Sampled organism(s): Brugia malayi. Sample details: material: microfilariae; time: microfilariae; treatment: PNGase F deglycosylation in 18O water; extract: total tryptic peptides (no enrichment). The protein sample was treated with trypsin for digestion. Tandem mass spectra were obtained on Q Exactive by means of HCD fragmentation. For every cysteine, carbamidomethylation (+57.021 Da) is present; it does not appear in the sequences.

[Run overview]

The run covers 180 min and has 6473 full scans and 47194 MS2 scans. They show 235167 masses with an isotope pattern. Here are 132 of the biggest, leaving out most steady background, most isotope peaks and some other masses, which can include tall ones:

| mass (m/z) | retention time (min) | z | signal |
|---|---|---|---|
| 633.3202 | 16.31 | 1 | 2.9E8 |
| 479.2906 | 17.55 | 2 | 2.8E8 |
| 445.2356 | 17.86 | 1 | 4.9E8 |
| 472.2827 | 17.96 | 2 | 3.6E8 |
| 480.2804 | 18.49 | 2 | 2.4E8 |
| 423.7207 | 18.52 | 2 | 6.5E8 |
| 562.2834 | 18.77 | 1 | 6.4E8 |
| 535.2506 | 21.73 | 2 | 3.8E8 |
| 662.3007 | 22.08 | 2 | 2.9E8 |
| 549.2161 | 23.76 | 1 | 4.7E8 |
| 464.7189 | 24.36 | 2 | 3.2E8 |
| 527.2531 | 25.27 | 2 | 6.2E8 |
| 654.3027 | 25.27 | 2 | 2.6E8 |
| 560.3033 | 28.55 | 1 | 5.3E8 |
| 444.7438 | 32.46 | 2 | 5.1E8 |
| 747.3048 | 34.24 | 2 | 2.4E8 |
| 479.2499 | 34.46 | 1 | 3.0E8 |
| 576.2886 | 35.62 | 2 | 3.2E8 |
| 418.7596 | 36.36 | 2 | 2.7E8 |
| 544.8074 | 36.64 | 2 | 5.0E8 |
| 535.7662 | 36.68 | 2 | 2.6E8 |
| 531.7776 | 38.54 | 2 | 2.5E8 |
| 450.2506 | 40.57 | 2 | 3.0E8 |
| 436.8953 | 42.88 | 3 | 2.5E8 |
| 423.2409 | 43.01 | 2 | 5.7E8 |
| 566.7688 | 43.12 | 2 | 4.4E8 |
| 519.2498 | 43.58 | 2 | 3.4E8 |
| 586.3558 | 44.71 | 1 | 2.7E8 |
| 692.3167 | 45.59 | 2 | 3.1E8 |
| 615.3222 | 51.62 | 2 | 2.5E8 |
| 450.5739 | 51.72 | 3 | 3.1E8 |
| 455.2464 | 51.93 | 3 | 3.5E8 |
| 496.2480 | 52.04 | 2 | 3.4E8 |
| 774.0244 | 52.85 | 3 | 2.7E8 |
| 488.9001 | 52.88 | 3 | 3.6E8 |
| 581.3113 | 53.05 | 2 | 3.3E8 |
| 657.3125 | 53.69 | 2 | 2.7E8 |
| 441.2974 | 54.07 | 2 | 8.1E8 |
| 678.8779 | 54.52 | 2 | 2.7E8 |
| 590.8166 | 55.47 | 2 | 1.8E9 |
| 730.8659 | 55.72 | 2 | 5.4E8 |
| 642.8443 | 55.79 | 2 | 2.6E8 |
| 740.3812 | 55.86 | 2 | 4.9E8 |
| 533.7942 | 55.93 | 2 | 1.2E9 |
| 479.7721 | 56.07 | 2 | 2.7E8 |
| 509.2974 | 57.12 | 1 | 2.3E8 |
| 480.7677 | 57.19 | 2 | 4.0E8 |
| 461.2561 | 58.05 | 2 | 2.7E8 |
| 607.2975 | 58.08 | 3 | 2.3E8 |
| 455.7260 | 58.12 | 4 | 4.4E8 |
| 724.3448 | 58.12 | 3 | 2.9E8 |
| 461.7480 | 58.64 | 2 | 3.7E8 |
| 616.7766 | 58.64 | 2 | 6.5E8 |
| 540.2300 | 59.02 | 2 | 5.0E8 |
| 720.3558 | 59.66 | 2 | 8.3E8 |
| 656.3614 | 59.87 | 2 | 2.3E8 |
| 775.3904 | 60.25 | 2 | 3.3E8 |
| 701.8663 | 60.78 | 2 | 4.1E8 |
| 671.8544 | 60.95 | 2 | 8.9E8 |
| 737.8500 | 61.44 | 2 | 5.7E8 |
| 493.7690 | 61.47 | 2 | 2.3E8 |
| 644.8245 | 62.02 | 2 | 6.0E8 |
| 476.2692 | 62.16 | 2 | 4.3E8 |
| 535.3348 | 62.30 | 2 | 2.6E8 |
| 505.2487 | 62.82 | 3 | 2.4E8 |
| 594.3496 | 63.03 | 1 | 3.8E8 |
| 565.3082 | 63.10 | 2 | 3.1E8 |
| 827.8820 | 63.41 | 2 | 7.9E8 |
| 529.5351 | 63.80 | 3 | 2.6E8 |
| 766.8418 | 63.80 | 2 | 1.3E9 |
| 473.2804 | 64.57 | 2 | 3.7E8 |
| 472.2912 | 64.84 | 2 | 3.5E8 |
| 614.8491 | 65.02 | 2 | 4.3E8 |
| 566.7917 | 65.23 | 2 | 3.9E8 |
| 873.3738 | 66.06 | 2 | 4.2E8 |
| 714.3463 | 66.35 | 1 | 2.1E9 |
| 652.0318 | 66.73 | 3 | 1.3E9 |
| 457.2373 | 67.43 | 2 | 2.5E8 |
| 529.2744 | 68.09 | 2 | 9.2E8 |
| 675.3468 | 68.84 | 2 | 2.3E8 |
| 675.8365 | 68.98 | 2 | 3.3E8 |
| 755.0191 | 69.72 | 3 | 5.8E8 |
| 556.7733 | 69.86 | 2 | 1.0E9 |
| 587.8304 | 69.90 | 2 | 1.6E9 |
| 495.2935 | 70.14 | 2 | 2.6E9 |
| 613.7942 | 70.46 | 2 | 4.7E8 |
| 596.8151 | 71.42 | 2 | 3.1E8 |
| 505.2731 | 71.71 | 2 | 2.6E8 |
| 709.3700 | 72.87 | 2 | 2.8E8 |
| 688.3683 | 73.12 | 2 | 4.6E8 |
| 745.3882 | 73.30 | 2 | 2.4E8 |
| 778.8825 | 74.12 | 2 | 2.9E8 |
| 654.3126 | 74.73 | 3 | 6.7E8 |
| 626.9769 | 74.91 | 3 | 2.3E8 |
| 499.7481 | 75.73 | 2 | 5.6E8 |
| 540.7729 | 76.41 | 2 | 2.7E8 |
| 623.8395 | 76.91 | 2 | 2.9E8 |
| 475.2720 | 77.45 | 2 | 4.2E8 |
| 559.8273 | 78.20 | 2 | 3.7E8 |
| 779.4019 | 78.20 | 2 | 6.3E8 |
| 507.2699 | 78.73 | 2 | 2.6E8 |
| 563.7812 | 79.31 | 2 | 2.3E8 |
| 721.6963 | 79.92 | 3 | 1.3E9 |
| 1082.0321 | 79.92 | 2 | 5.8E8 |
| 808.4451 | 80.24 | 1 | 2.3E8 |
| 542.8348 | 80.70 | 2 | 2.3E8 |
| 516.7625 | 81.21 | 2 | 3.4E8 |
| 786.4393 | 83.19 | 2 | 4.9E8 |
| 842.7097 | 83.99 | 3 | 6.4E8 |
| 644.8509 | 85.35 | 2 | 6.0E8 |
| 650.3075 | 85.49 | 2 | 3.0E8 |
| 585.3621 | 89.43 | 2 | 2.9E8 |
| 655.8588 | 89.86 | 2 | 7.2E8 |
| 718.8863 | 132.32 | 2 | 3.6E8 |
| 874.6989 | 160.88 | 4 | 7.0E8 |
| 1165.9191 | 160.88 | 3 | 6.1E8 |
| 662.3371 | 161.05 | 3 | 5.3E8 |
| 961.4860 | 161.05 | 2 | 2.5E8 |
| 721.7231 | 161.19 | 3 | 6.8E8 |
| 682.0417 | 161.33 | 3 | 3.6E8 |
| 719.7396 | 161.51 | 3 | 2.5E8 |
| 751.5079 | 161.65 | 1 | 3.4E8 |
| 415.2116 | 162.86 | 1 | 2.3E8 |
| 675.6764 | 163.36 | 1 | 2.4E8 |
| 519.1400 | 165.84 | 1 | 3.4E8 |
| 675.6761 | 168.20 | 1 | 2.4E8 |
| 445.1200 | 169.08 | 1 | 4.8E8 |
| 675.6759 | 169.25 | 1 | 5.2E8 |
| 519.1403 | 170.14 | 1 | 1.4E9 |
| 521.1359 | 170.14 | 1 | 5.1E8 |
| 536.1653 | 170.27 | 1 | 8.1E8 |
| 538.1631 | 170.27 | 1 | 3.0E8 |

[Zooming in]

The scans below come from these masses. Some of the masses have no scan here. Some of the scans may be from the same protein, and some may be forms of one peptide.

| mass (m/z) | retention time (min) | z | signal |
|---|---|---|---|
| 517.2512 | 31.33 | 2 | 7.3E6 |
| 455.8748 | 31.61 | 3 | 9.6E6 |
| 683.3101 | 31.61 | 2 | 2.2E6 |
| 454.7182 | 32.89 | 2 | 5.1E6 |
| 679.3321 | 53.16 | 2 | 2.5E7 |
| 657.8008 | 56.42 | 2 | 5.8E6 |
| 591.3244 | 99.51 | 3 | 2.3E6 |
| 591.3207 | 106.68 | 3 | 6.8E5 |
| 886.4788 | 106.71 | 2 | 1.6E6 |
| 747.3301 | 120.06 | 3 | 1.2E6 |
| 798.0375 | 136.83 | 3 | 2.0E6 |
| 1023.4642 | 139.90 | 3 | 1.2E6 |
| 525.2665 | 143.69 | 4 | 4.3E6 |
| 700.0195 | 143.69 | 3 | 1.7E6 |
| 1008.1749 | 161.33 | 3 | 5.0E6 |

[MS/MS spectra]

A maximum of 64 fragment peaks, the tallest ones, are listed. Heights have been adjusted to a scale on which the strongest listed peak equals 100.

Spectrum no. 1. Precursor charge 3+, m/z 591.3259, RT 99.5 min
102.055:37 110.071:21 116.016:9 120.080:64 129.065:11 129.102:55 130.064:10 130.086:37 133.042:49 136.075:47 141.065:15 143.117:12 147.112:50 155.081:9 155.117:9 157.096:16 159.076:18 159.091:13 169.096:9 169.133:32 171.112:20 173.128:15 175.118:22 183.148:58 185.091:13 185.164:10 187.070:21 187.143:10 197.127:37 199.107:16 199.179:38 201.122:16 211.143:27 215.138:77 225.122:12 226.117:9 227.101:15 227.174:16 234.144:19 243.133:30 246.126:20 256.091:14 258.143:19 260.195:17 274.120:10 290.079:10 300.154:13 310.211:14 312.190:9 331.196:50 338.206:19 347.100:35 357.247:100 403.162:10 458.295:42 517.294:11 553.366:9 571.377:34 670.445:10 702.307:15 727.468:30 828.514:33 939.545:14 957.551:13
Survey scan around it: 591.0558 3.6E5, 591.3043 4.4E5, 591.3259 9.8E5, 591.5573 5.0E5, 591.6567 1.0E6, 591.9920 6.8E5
Interpreted peaks:
* 102.055 = a1
* 129.102 = y1-H2O
* 130.086 = y1-NH3
* 133.042 = immonium C(cam)
* 147.112 = y1
* 215.138 = a2
* 225.122 = b2-H2O
* 243.133 = b2
* 258.143 = internal TGV
* 260.195 = y2
* 300.154 = internal IGE
* 312.190 = internal LTP
* 338.206 = b3-H2O
* 347.100 = internal GEC
* 357.247 = y3
* 403.162 = internal ECL
* 458.295 = y4
* 553.366 = y5-H2O
* 571.377 = y5
* 670.445 = y6
* 702.307 = b6
* 727.468 = y7
* 828.514 = y8
* 939.545 = y9-H2O
* 957.551 = y9
Leading candidate: ELIGECLETGVLTPLK
Confidence: 90%
From: Phosphoenolpyruvate carboxykinase [GTP] (Bma-pck-1, A0A8L7TCE3)

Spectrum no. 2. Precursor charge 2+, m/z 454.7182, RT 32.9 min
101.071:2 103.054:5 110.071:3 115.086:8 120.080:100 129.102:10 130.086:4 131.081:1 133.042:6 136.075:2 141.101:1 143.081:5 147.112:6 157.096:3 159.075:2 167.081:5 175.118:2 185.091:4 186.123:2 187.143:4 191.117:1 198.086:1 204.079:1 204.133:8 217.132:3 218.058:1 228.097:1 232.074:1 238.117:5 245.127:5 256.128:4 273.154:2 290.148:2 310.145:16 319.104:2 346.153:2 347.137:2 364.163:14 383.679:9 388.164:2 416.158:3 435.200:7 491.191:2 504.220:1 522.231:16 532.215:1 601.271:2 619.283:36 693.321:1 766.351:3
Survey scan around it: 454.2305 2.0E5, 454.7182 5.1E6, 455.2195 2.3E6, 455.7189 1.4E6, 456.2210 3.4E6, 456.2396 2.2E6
Interpreted peaks:
* 115.086 = a2
* 120.080 = immonium F
* 129.102 = y1-H2O
* 130.086 = y1-NH3
* 131.081 = internal SA-CO
* 133.042 = immonium C(cam)
* 143.081 = b2
* 147.112 = y1
* 157.096 = internal PS-CO
* 159.075 = internal SA
* 167.081 = internal PS-H2O
* 185.091 = internal PS
* 186.123 = y2-H2O
* 204.079 = internal AC-CO
* 204.133 = y2
* 217.132 = internal FP-CO
* 218.058 = internal CG
* 232.074 = internal AC
* 238.117 = internal PSA-H2O
* 245.127 = internal FP
* 256.128 = internal PSA
* 290.148 = b3
* 310.145 = y6++
* 319.104 = internal SAC
* 346.153 = y3-H2O
* 347.137 = y3-NH3
* 364.163 = y3
* 383.679 = y7++
* 416.158 = internal PSAC
* 435.200 = y4
* 504.220 = y5-H2O
* 522.231 = y5
* 601.271 = y6-H2O
* 619.283 = y6
* 766.351 = y7
Leading candidate: AAFPSACGK
Confidence: 99%
From: Phosphoenolpyruvate carboxykinase [GTP] (Bma-pck-1, A0A8L7TCE3)

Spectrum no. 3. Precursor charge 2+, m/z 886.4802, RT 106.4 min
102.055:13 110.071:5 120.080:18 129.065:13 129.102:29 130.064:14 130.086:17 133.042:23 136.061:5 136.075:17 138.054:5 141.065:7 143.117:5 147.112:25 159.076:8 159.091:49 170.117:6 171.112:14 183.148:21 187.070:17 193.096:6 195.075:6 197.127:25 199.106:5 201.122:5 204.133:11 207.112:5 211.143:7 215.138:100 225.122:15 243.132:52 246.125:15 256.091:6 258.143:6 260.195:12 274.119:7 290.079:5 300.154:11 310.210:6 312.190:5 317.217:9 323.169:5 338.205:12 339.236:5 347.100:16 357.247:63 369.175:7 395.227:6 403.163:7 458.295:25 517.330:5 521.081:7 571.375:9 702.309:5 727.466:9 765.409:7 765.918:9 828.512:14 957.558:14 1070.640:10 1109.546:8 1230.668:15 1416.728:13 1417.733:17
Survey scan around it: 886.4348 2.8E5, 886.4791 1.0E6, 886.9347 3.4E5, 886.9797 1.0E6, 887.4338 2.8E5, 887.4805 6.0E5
Same neutral mass as scan 1, at another charge, but 7 min later. Recurring here: scan 1's y1, y2, y3, y4, y5, y7, y8 and y9.
Interpreted peaks:
* 102.055 = a1
* 129.102 = y1-H2O
* 130.086 = y1-NH3
* 133.042 = immonium C(cam)
* 141.065 = internal TG-H2O
* 143.117 = internal IG-CO
* 147.112 = y1
* 159.076 = internal TG
* 171.112 = internal IG
* 183.148 = internal PL-CO
* 187.070 = internal GE
* 199.106 = internal TP
* 211.143 = internal PL
* 215.138 = a2
* 225.122 = b2-H2O
* 243.132 = b2
* 246.125 = internal CL-CO
* 258.143 = internal TGV
* 260.195 = y2
* 274.119 = internal CL
* 290.079 = internal EC
* 300.154 = internal IGE
* 312.190 = internal LTP
* 338.205 = b3-H2O
* 339.236 = y3-H2O
* 347.100 = internal GEC
* 357.247 = y3
* 395.227 = b4-H2O
* 403.163 = internal ECL
* 458.295 = y4
* 571.375 = y5
* 702.309 = b6
* 727.466 = y7
* 765.409 = y14++
* 828.512 = y8
* 957.558 = y9
* 1070.640 = y10
* 1230.668 = y11
* 1416.728 = y13
* 1417.733 = y13 iso1
Leading candidate: ELIGECLETGVLTPLK
Confidence: 99%
From: Phosphoenolpyruvate carboxykinase [GTP] (Bma-pck-1, A0A8L7TCE3)

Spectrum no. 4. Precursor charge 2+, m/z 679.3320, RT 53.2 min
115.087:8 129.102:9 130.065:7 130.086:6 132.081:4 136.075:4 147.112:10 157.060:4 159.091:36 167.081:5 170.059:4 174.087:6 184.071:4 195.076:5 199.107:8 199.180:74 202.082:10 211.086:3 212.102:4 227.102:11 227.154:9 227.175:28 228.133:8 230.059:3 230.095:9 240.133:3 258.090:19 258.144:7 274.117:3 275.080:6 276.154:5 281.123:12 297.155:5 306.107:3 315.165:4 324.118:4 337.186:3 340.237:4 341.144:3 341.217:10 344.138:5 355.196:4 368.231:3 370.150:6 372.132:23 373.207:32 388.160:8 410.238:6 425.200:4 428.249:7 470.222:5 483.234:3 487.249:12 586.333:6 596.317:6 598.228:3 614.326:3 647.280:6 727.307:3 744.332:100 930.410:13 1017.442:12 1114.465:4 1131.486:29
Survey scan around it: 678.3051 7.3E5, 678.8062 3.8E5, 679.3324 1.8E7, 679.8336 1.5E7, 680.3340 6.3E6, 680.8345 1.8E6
Interpreted peaks:
* 129.102 = y1-H2O
* 130.086 = y1-NH3
* 147.112 = y1
* 159.091 = immonium W
* 174.087 = internal NS-CO
* 184.071 = internal NS-H2O
* 199.107 = internal PE-CO
* 199.180 = a2
* 202.082 = internal NS
* 212.102 = internal NP
* 227.102 = internal PE
* 227.175 = b2
* 228.133 = internal IN
* 230.095 = internal PC-CO
* 258.090 = internal PC
* 258.144 = y2-H2O
* 274.117 = internal SW
* 275.080 = internal CN
* 276.154 = y2
* 297.155 = internal INS-H2O
* 315.165 = internal INS
* 341.144 = internal NPE
* 341.217 = b3
* 355.196 = y3-H2O
* 370.150 = internal NSW-H2O
* 372.132 = internal PCN
* 373.207 = y3
* 388.160 = internal NSW
* 410.238 = b4-H2O
* 428.249 = b4
* 470.222 = y4-NH3
* 487.249 = y4
* 586.333 = a5
* 596.317 = b5-H2O
* 598.228 = internal PCNPE
* 614.326 = b5
* 647.280 = y5
* 727.307 = y6-NH3
* 744.332 = y6
* 930.410 = y7
* 1017.442 = y8
* 1114.465 = y9-NH3
* 1131.486 = y9
Leading candidate: IINSWPCNPEK
Confidence: 99%
From: Phosphoenolpyruvate carboxykinase [GTP] (Bma-pck-1, A0A8L7TCE3)

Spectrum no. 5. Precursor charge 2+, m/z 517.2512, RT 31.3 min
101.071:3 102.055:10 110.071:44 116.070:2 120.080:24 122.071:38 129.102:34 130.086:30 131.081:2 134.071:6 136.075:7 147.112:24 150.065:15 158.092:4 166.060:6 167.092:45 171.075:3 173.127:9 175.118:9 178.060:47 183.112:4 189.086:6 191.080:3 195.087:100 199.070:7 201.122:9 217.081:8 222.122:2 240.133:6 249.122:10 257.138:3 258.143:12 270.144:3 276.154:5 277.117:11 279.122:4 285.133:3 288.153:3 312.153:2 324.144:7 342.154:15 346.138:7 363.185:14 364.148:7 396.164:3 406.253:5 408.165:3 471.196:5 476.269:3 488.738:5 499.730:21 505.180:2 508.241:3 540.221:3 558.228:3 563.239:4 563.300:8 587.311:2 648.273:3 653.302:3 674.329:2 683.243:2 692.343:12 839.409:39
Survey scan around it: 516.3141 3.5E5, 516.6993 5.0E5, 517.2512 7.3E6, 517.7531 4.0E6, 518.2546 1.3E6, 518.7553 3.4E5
Interpreted peaks:
* 102.055 = immonium E
* 110.071 = immonium H
* 120.080 = immonium F
* 129.102 = y1-H2O
* 130.086 = y1-NH3
* 147.112 = y1
* 167.092 = a2
* 173.127 = internal SL-CO
* 183.112 = internal SL-H2O
* 189.086 = internal ES-CO
* 195.087 = b2
* 199.070 = internal ES-H2O
* 201.122 = internal SL
* 217.081 = internal ES
* 249.122 = internal FE-CO
* 257.138 = internal HF-CO
* 258.143 = y2-H2O
* 270.144 = internal SLS-H2O
* 276.154 = y2
* 277.117 = internal FE
* 285.133 = internal HF
* 288.153 = internal SLS
* 324.144 = b3-H2O
* 342.154 = b3
* 346.138 = internal FES-H2O
* 363.185 = y3
* 364.148 = internal FES
* 471.196 = b4
* 476.269 = y4
* 488.738 = y8++
* 508.241 = p-H2O++
* 540.221 = b5-H2O
* 558.228 = b5
* 563.300 = y5
* 653.302 = b6-H2O
* 674.329 = y6-H2O
* 692.343 = y6
* 839.409 = y7
Leading candidate: GHFESLSEK
Confidence: 99%
From: Phosphoenolpyruvate carboxykinase [GTP] (Bma-pck-1, A0A8L7TCE3)

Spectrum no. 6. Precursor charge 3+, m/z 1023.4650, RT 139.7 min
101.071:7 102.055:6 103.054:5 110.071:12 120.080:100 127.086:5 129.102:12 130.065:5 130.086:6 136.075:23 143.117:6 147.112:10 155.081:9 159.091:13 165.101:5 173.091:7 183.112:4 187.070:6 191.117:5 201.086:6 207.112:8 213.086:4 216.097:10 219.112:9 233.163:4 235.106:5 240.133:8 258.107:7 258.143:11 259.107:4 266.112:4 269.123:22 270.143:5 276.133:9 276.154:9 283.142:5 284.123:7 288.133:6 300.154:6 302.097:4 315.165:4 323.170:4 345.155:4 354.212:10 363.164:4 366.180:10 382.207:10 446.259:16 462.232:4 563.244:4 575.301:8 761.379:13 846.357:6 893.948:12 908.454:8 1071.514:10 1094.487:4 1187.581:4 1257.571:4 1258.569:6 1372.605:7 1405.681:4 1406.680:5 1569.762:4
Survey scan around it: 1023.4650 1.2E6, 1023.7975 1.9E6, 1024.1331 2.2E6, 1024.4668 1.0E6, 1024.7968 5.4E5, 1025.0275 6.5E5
Interpreted peaks:
* 101.071 = immonium Q
* 102.055 = immonium E
* 120.080 = immonium F
* 129.102 = y1-H2O
* 130.086 = y1-NH3
* 136.075 = immonium Y
* 147.112 = y1
* 155.081 = internal TA-H2O
* 159.091 = immonium W
* 173.091 = internal TA
* 187.070 = internal AD
* 201.086 = internal AE
* 207.112 = internal SF-CO
* 216.097 = internal TN
* 235.106 = internal SF
* 258.107 = internal QE
* 258.143 = y2-H2O
* 276.133 = internal FQ
* 276.154 = y2
* 288.133 = b3-H2O
* 300.154 = internal VAE
* 302.097 = internal DGE
* 315.165 = internal TNV
* 345.155 = internal SFQ-H2O
* 363.164 = internal SFQ
* 446.259 = y4
* 462.232 = internal VFTN
* 563.244 = b5
* 575.301 = y5
* 761.379 = y6
* 846.357 = b8-NH3
* 908.454 = y7
* 1071.514 = y8
* 1257.571 = y10
* 1258.569 = y10 iso1
* 1372.605 = y11
Leading candidate: ASFQENSVFTNVAETADGEYFWEGLEK
Confidence: 90%
From: Phosphoenolpyruvate carboxykinase [GTP] (Bma-pck-1, A0A8L7TCE3)

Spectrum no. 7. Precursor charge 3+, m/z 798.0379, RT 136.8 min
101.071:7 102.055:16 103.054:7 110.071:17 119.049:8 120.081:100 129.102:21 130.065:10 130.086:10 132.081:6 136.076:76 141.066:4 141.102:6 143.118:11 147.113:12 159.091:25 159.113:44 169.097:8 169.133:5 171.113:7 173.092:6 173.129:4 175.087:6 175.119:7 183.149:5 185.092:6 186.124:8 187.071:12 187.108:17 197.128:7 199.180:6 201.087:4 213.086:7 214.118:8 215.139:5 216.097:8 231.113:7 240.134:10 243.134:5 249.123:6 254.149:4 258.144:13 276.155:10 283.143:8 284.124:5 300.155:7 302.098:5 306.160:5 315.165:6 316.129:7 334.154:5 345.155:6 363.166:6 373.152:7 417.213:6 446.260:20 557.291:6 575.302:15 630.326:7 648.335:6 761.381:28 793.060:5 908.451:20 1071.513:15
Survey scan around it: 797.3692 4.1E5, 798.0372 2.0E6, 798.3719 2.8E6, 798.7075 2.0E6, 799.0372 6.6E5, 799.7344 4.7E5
Compared with scan 6, this peptide measures about 676.28 Da lighter. Shared peaks include scan 6's y1, y2, y4, y5, y6, y7 and y8.
Interpreted peaks:
* 102.055 = immonium E
* 120.081 = immonium F
* 129.102 = y1-H2O
* 130.086 = y1-NH3
* 136.076 = immonium Y
* 143.118 = internal VA-CO
* 147.113 = y1
* 159.091 = immonium W
* 159.113 = a2
* 169.097 = b2-H2O
* 171.113 = internal VA
* 173.092 = internal TA
* 186.124 = internal NV-CO
* 187.071 = internal AD
* 187.108 = b2
* 201.087 = internal AE
* 214.118 = internal NV
* 215.139 = internal LE-CO
* 216.097 = internal TN
* 231.113 = internal FT-H2O
* 243.134 = internal LE
* 249.123 = internal FT
* 258.144 = y2-H2O
* 276.155 = y2
* 300.155 = internal VAE
* 302.098 = internal DGE
* 306.160 = internal FW-CO
* 315.165 = internal TNV
* 316.129 = internal WE
* 334.154 = internal FW
* 345.155 = internal FTN-H2O
* 363.166 = internal FTN
* 373.152 = internal WEG
* 417.213 = b4-H2O
* 446.260 = y4
* 557.291 = y5-H2O
* 575.302 = y5
* 630.326 = b6-H2O
* 648.335 = b6
* 761.381 = y6
* 908.451 = y7
* 1071.513 = y8
Leading candidate: SVFTNVAETADGEYFWEGLEK
Confidence: 90%
From: Phosphoenolpyruvate carboxykinase [GTP] (Bma-pck-1, A0A8L7TCE3)

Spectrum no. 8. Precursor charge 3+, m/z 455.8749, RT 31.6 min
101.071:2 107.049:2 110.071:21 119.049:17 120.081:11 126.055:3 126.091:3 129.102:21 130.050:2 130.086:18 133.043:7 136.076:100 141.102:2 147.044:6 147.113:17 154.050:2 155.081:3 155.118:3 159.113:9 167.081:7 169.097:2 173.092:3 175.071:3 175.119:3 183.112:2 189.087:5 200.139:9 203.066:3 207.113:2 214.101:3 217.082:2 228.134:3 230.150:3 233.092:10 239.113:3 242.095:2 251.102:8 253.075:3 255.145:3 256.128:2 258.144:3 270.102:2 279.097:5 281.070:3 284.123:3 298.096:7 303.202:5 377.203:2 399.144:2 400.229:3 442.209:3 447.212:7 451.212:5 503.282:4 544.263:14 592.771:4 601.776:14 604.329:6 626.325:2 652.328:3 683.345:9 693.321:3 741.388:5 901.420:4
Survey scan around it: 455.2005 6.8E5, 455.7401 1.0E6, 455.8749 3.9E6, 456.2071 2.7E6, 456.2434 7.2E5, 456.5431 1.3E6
Interpreted peaks:
* 110.071 = immonium H
* 129.102 = y1-H2O
* 130.086 = y1-NH3
* 133.043 = immonium C(cam)
* 136.076 = immonium Y
* 147.113 = y1
* 155.081 = internal TA-H2O
* 173.092 = internal TA
* 175.071 = internal DS-CO
* 203.066 = internal DS
* 239.113 = internal HT
* 251.102 = a2
* 270.102 = internal CH-CO
* 279.097 = b2
* 298.096 = internal CH
* 303.202 = y3
* 399.144 = internal CHT
* 442.209 = y8-H2O++
* 451.212 = y8++
* 503.282 = y5
* 544.263 = y10++
* 592.771 = y11-H2O++
* 601.776 = y11++
* 604.329 = y6
* 741.388 = y7
* 901.420 = y8
Leading candidate: YDSVCHTAEGVK
Confidence: 99%
From: Phosphoenolpyruvate carboxykinase [GTP] (Bma-pck-1, A0A8L7TCE3)

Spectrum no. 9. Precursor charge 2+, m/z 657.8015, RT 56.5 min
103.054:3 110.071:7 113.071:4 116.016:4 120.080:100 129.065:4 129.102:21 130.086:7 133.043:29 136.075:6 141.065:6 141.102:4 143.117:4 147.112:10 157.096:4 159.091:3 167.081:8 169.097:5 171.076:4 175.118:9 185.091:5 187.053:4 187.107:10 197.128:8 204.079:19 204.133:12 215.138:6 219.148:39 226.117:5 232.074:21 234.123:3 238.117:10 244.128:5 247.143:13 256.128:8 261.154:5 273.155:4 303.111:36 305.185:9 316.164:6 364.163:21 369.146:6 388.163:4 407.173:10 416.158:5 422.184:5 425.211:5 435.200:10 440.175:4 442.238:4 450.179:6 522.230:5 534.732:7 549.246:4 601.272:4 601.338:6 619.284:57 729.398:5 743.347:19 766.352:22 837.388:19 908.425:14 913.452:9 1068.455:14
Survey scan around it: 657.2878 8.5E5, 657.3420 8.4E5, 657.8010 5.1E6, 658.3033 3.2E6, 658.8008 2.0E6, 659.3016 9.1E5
Against scan 2, the neutral mass is about 406.17 Da heavier. Recurring here: scan 2's y1, y2, y3, y4, y5, y6 and y7. Shifted by that mass: that scan's b2 to 549.246 (b5 here).
Interpreted peaks:
* 120.080 = immonium F
* 129.102 = y1-H2O
* 130.086 = y1-NH3
* 133.043 = immonium C(cam)
* 147.112 = y1
* 157.096 = internal PS-CO
* 167.081 = internal PS-H2O
* 185.091 = internal PS
* 187.107 = y2-NH3
* 204.079 = internal CA-CO
* 204.133 = y2
* 219.148 = a2
* 232.074 = internal CA
* 238.117 = internal PSA-H2O
* 247.143 = b2
* 256.128 = internal PSA
* 303.111 = internal CAA
* 316.164 = internal AFP
* 364.163 = y3
* 407.173 = b3
* 416.158 = internal PSAC
* 435.200 = y4
* 450.179 = internal CAAF
* 522.230 = y5
* 534.732 = y10++
* 549.246 = b5
* 601.272 = y6-H2O
* 619.284 = y6
* 766.352 = y7
* 837.388 = y8
* 908.425 = y9
* 1068.455 = y10
Leading candidate: FVCAAFPSACGK
Confidence: 99%
From: Phosphoenolpyruvate carboxykinase [GTP] (Bma-pck-1, A0A8L7TCE3)

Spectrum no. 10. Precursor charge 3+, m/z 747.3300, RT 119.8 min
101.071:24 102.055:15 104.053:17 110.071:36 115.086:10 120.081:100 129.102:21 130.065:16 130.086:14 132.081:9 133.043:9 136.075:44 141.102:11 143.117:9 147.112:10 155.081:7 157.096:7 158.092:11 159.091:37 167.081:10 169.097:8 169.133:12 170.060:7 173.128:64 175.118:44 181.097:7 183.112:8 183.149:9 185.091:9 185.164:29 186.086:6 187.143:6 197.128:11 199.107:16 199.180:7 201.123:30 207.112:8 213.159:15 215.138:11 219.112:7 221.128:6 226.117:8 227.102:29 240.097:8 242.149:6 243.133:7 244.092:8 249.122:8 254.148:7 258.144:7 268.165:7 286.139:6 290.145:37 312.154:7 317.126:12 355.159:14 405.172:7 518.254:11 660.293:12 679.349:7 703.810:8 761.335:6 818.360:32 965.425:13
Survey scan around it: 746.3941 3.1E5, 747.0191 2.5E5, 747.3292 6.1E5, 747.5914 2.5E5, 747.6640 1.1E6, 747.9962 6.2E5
Interpreted peaks:
* 101.071 = immonium Q
* 102.055 = immonium E
* 104.053 = immonium M
* 120.081 = immonium F
* 157.096 = internal SP-CO
* 158.092 = y1-NH3
* 159.091 = immonium W
* 167.081 = internal SP-H2O
* 173.128 = a2
* 175.118 = y1
* 183.112 = b2-H2O
* 185.091 = internal SP
* 186.086 = internal GQ
* 199.107 = internal PE-CO
* 201.123 = b2
* 215.138 = internal EL-CO
* 227.102 = internal PE
* 243.133 = internal EL
* 244.092 = internal NE
* 290.145 = y2
* 317.126 = internal MGQ
* 355.159 = internal PEQ
* 405.172 = y3
* 518.254 = y4
* 660.293 = y11++
* 703.810 = y12++
* 761.335 = y6
* 818.360 = y7
* 965.425 = y8
Leading candidate: SIMGQWMSPEQFGNELDDR
Confidence: 99%
From: Phosphoenolpyruvate carboxykinase [GTP] (Bma-pck-1, A0A8L7TCE3)

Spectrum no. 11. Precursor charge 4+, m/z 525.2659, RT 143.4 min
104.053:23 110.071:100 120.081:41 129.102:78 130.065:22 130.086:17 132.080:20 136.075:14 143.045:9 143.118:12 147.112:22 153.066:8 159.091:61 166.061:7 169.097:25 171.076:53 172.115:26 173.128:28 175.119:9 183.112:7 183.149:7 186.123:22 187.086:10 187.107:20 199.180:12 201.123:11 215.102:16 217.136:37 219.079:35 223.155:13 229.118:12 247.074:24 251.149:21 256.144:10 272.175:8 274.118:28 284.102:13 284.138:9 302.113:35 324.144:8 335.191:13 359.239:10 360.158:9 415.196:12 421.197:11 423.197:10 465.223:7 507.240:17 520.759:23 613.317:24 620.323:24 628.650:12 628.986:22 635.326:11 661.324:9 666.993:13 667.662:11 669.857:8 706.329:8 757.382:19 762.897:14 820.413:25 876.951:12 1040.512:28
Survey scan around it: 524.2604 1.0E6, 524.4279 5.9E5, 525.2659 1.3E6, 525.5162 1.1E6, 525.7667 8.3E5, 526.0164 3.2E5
Interpreted peaks:
* 104.053 = immonium M
* 110.071 = immonium H
* 129.102 = y1-H2O
* 130.086 = y1-NH3
* 147.112 = y1
* 159.091 = immonium W
* 187.107 = a2
* 215.102 = b2
* 335.191 = y3
* 360.158 = internal DMI
* 415.196 = internal IDW
* 421.197 = internal PWH
* 423.197 = internal HLGD
* 507.240 = y5
* 520.759 = y9++
* 613.317 = y11++
* 620.323 = y6
* 628.650 = y16+++
* 628.986 = y16+++ iso1
* 666.993 = y17+++
* 669.857 = y12++
* 706.329 = internal PWHLGD
* 757.382 = y7
* 762.897 = y13++
* 820.413 = y14++
* 876.951 = y15++
* 1040.512 = y9
Leading candidate: VDMIDWLGKPWHLGDSTK
Confidence: 99%
From: Phosphoenolpyruvate carboxykinase [GTP] (Bma-pck-1, A0A8L7TCE3)

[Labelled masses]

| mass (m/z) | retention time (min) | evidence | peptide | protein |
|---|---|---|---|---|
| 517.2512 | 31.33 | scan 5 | GHFESLSEK | Bma-pck-1 |
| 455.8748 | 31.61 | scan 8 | YDSVCHTAEGVK | Bma-pck-1 |
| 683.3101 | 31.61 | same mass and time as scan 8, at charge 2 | YDSVCHTAEGVK | Bma-pck-1 |
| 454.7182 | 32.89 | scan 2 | AAFPSACGK | Bma-pck-1 |
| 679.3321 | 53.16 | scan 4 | IINSWPCNPEK | Bma-pck-1 |
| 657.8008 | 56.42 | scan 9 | FVCAAFPSACGK | Bma-pck-1 |
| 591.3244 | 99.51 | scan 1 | ELIGECLETGVLTPLK | Bma-pck-1 |
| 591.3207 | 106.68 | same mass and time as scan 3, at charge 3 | ELIGECLETGVLTPLK | Bma-pck-1 |
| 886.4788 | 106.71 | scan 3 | ELIGECLETGVLTPLK | Bma-pck-1 |
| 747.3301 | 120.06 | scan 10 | SIMGQWMSPEQFGNELDDR | Bma-pck-1 |
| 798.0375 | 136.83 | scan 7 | SVFTNVAETADGEYFWEGLEK | Bma-pck-1 |
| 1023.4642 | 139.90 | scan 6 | ASFQENSVFTNVAETADGEYFWEGLEK | Bma-pck-1 |
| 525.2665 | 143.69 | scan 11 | VDMIDWLGKPWHLGDSTK | Bma-pck-1 |
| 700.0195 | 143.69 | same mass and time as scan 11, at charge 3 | VDMIDWLGKPWHLGDSTK | Bma-pck-1 |
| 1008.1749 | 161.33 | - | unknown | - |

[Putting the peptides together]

- Scans 1, 2, 3, 4, 5, 6, 7, 8, 9, 10 and 11: 10 peptides of Phosphoenolpyruvate carboxykinase [GTP] (Bma-pck-1, A0A8L7TCE3). These scans cover residues 33-41, 70-85, 115-145, 224-234, 297-308, 367-393 and 400-417 of its 642 residues.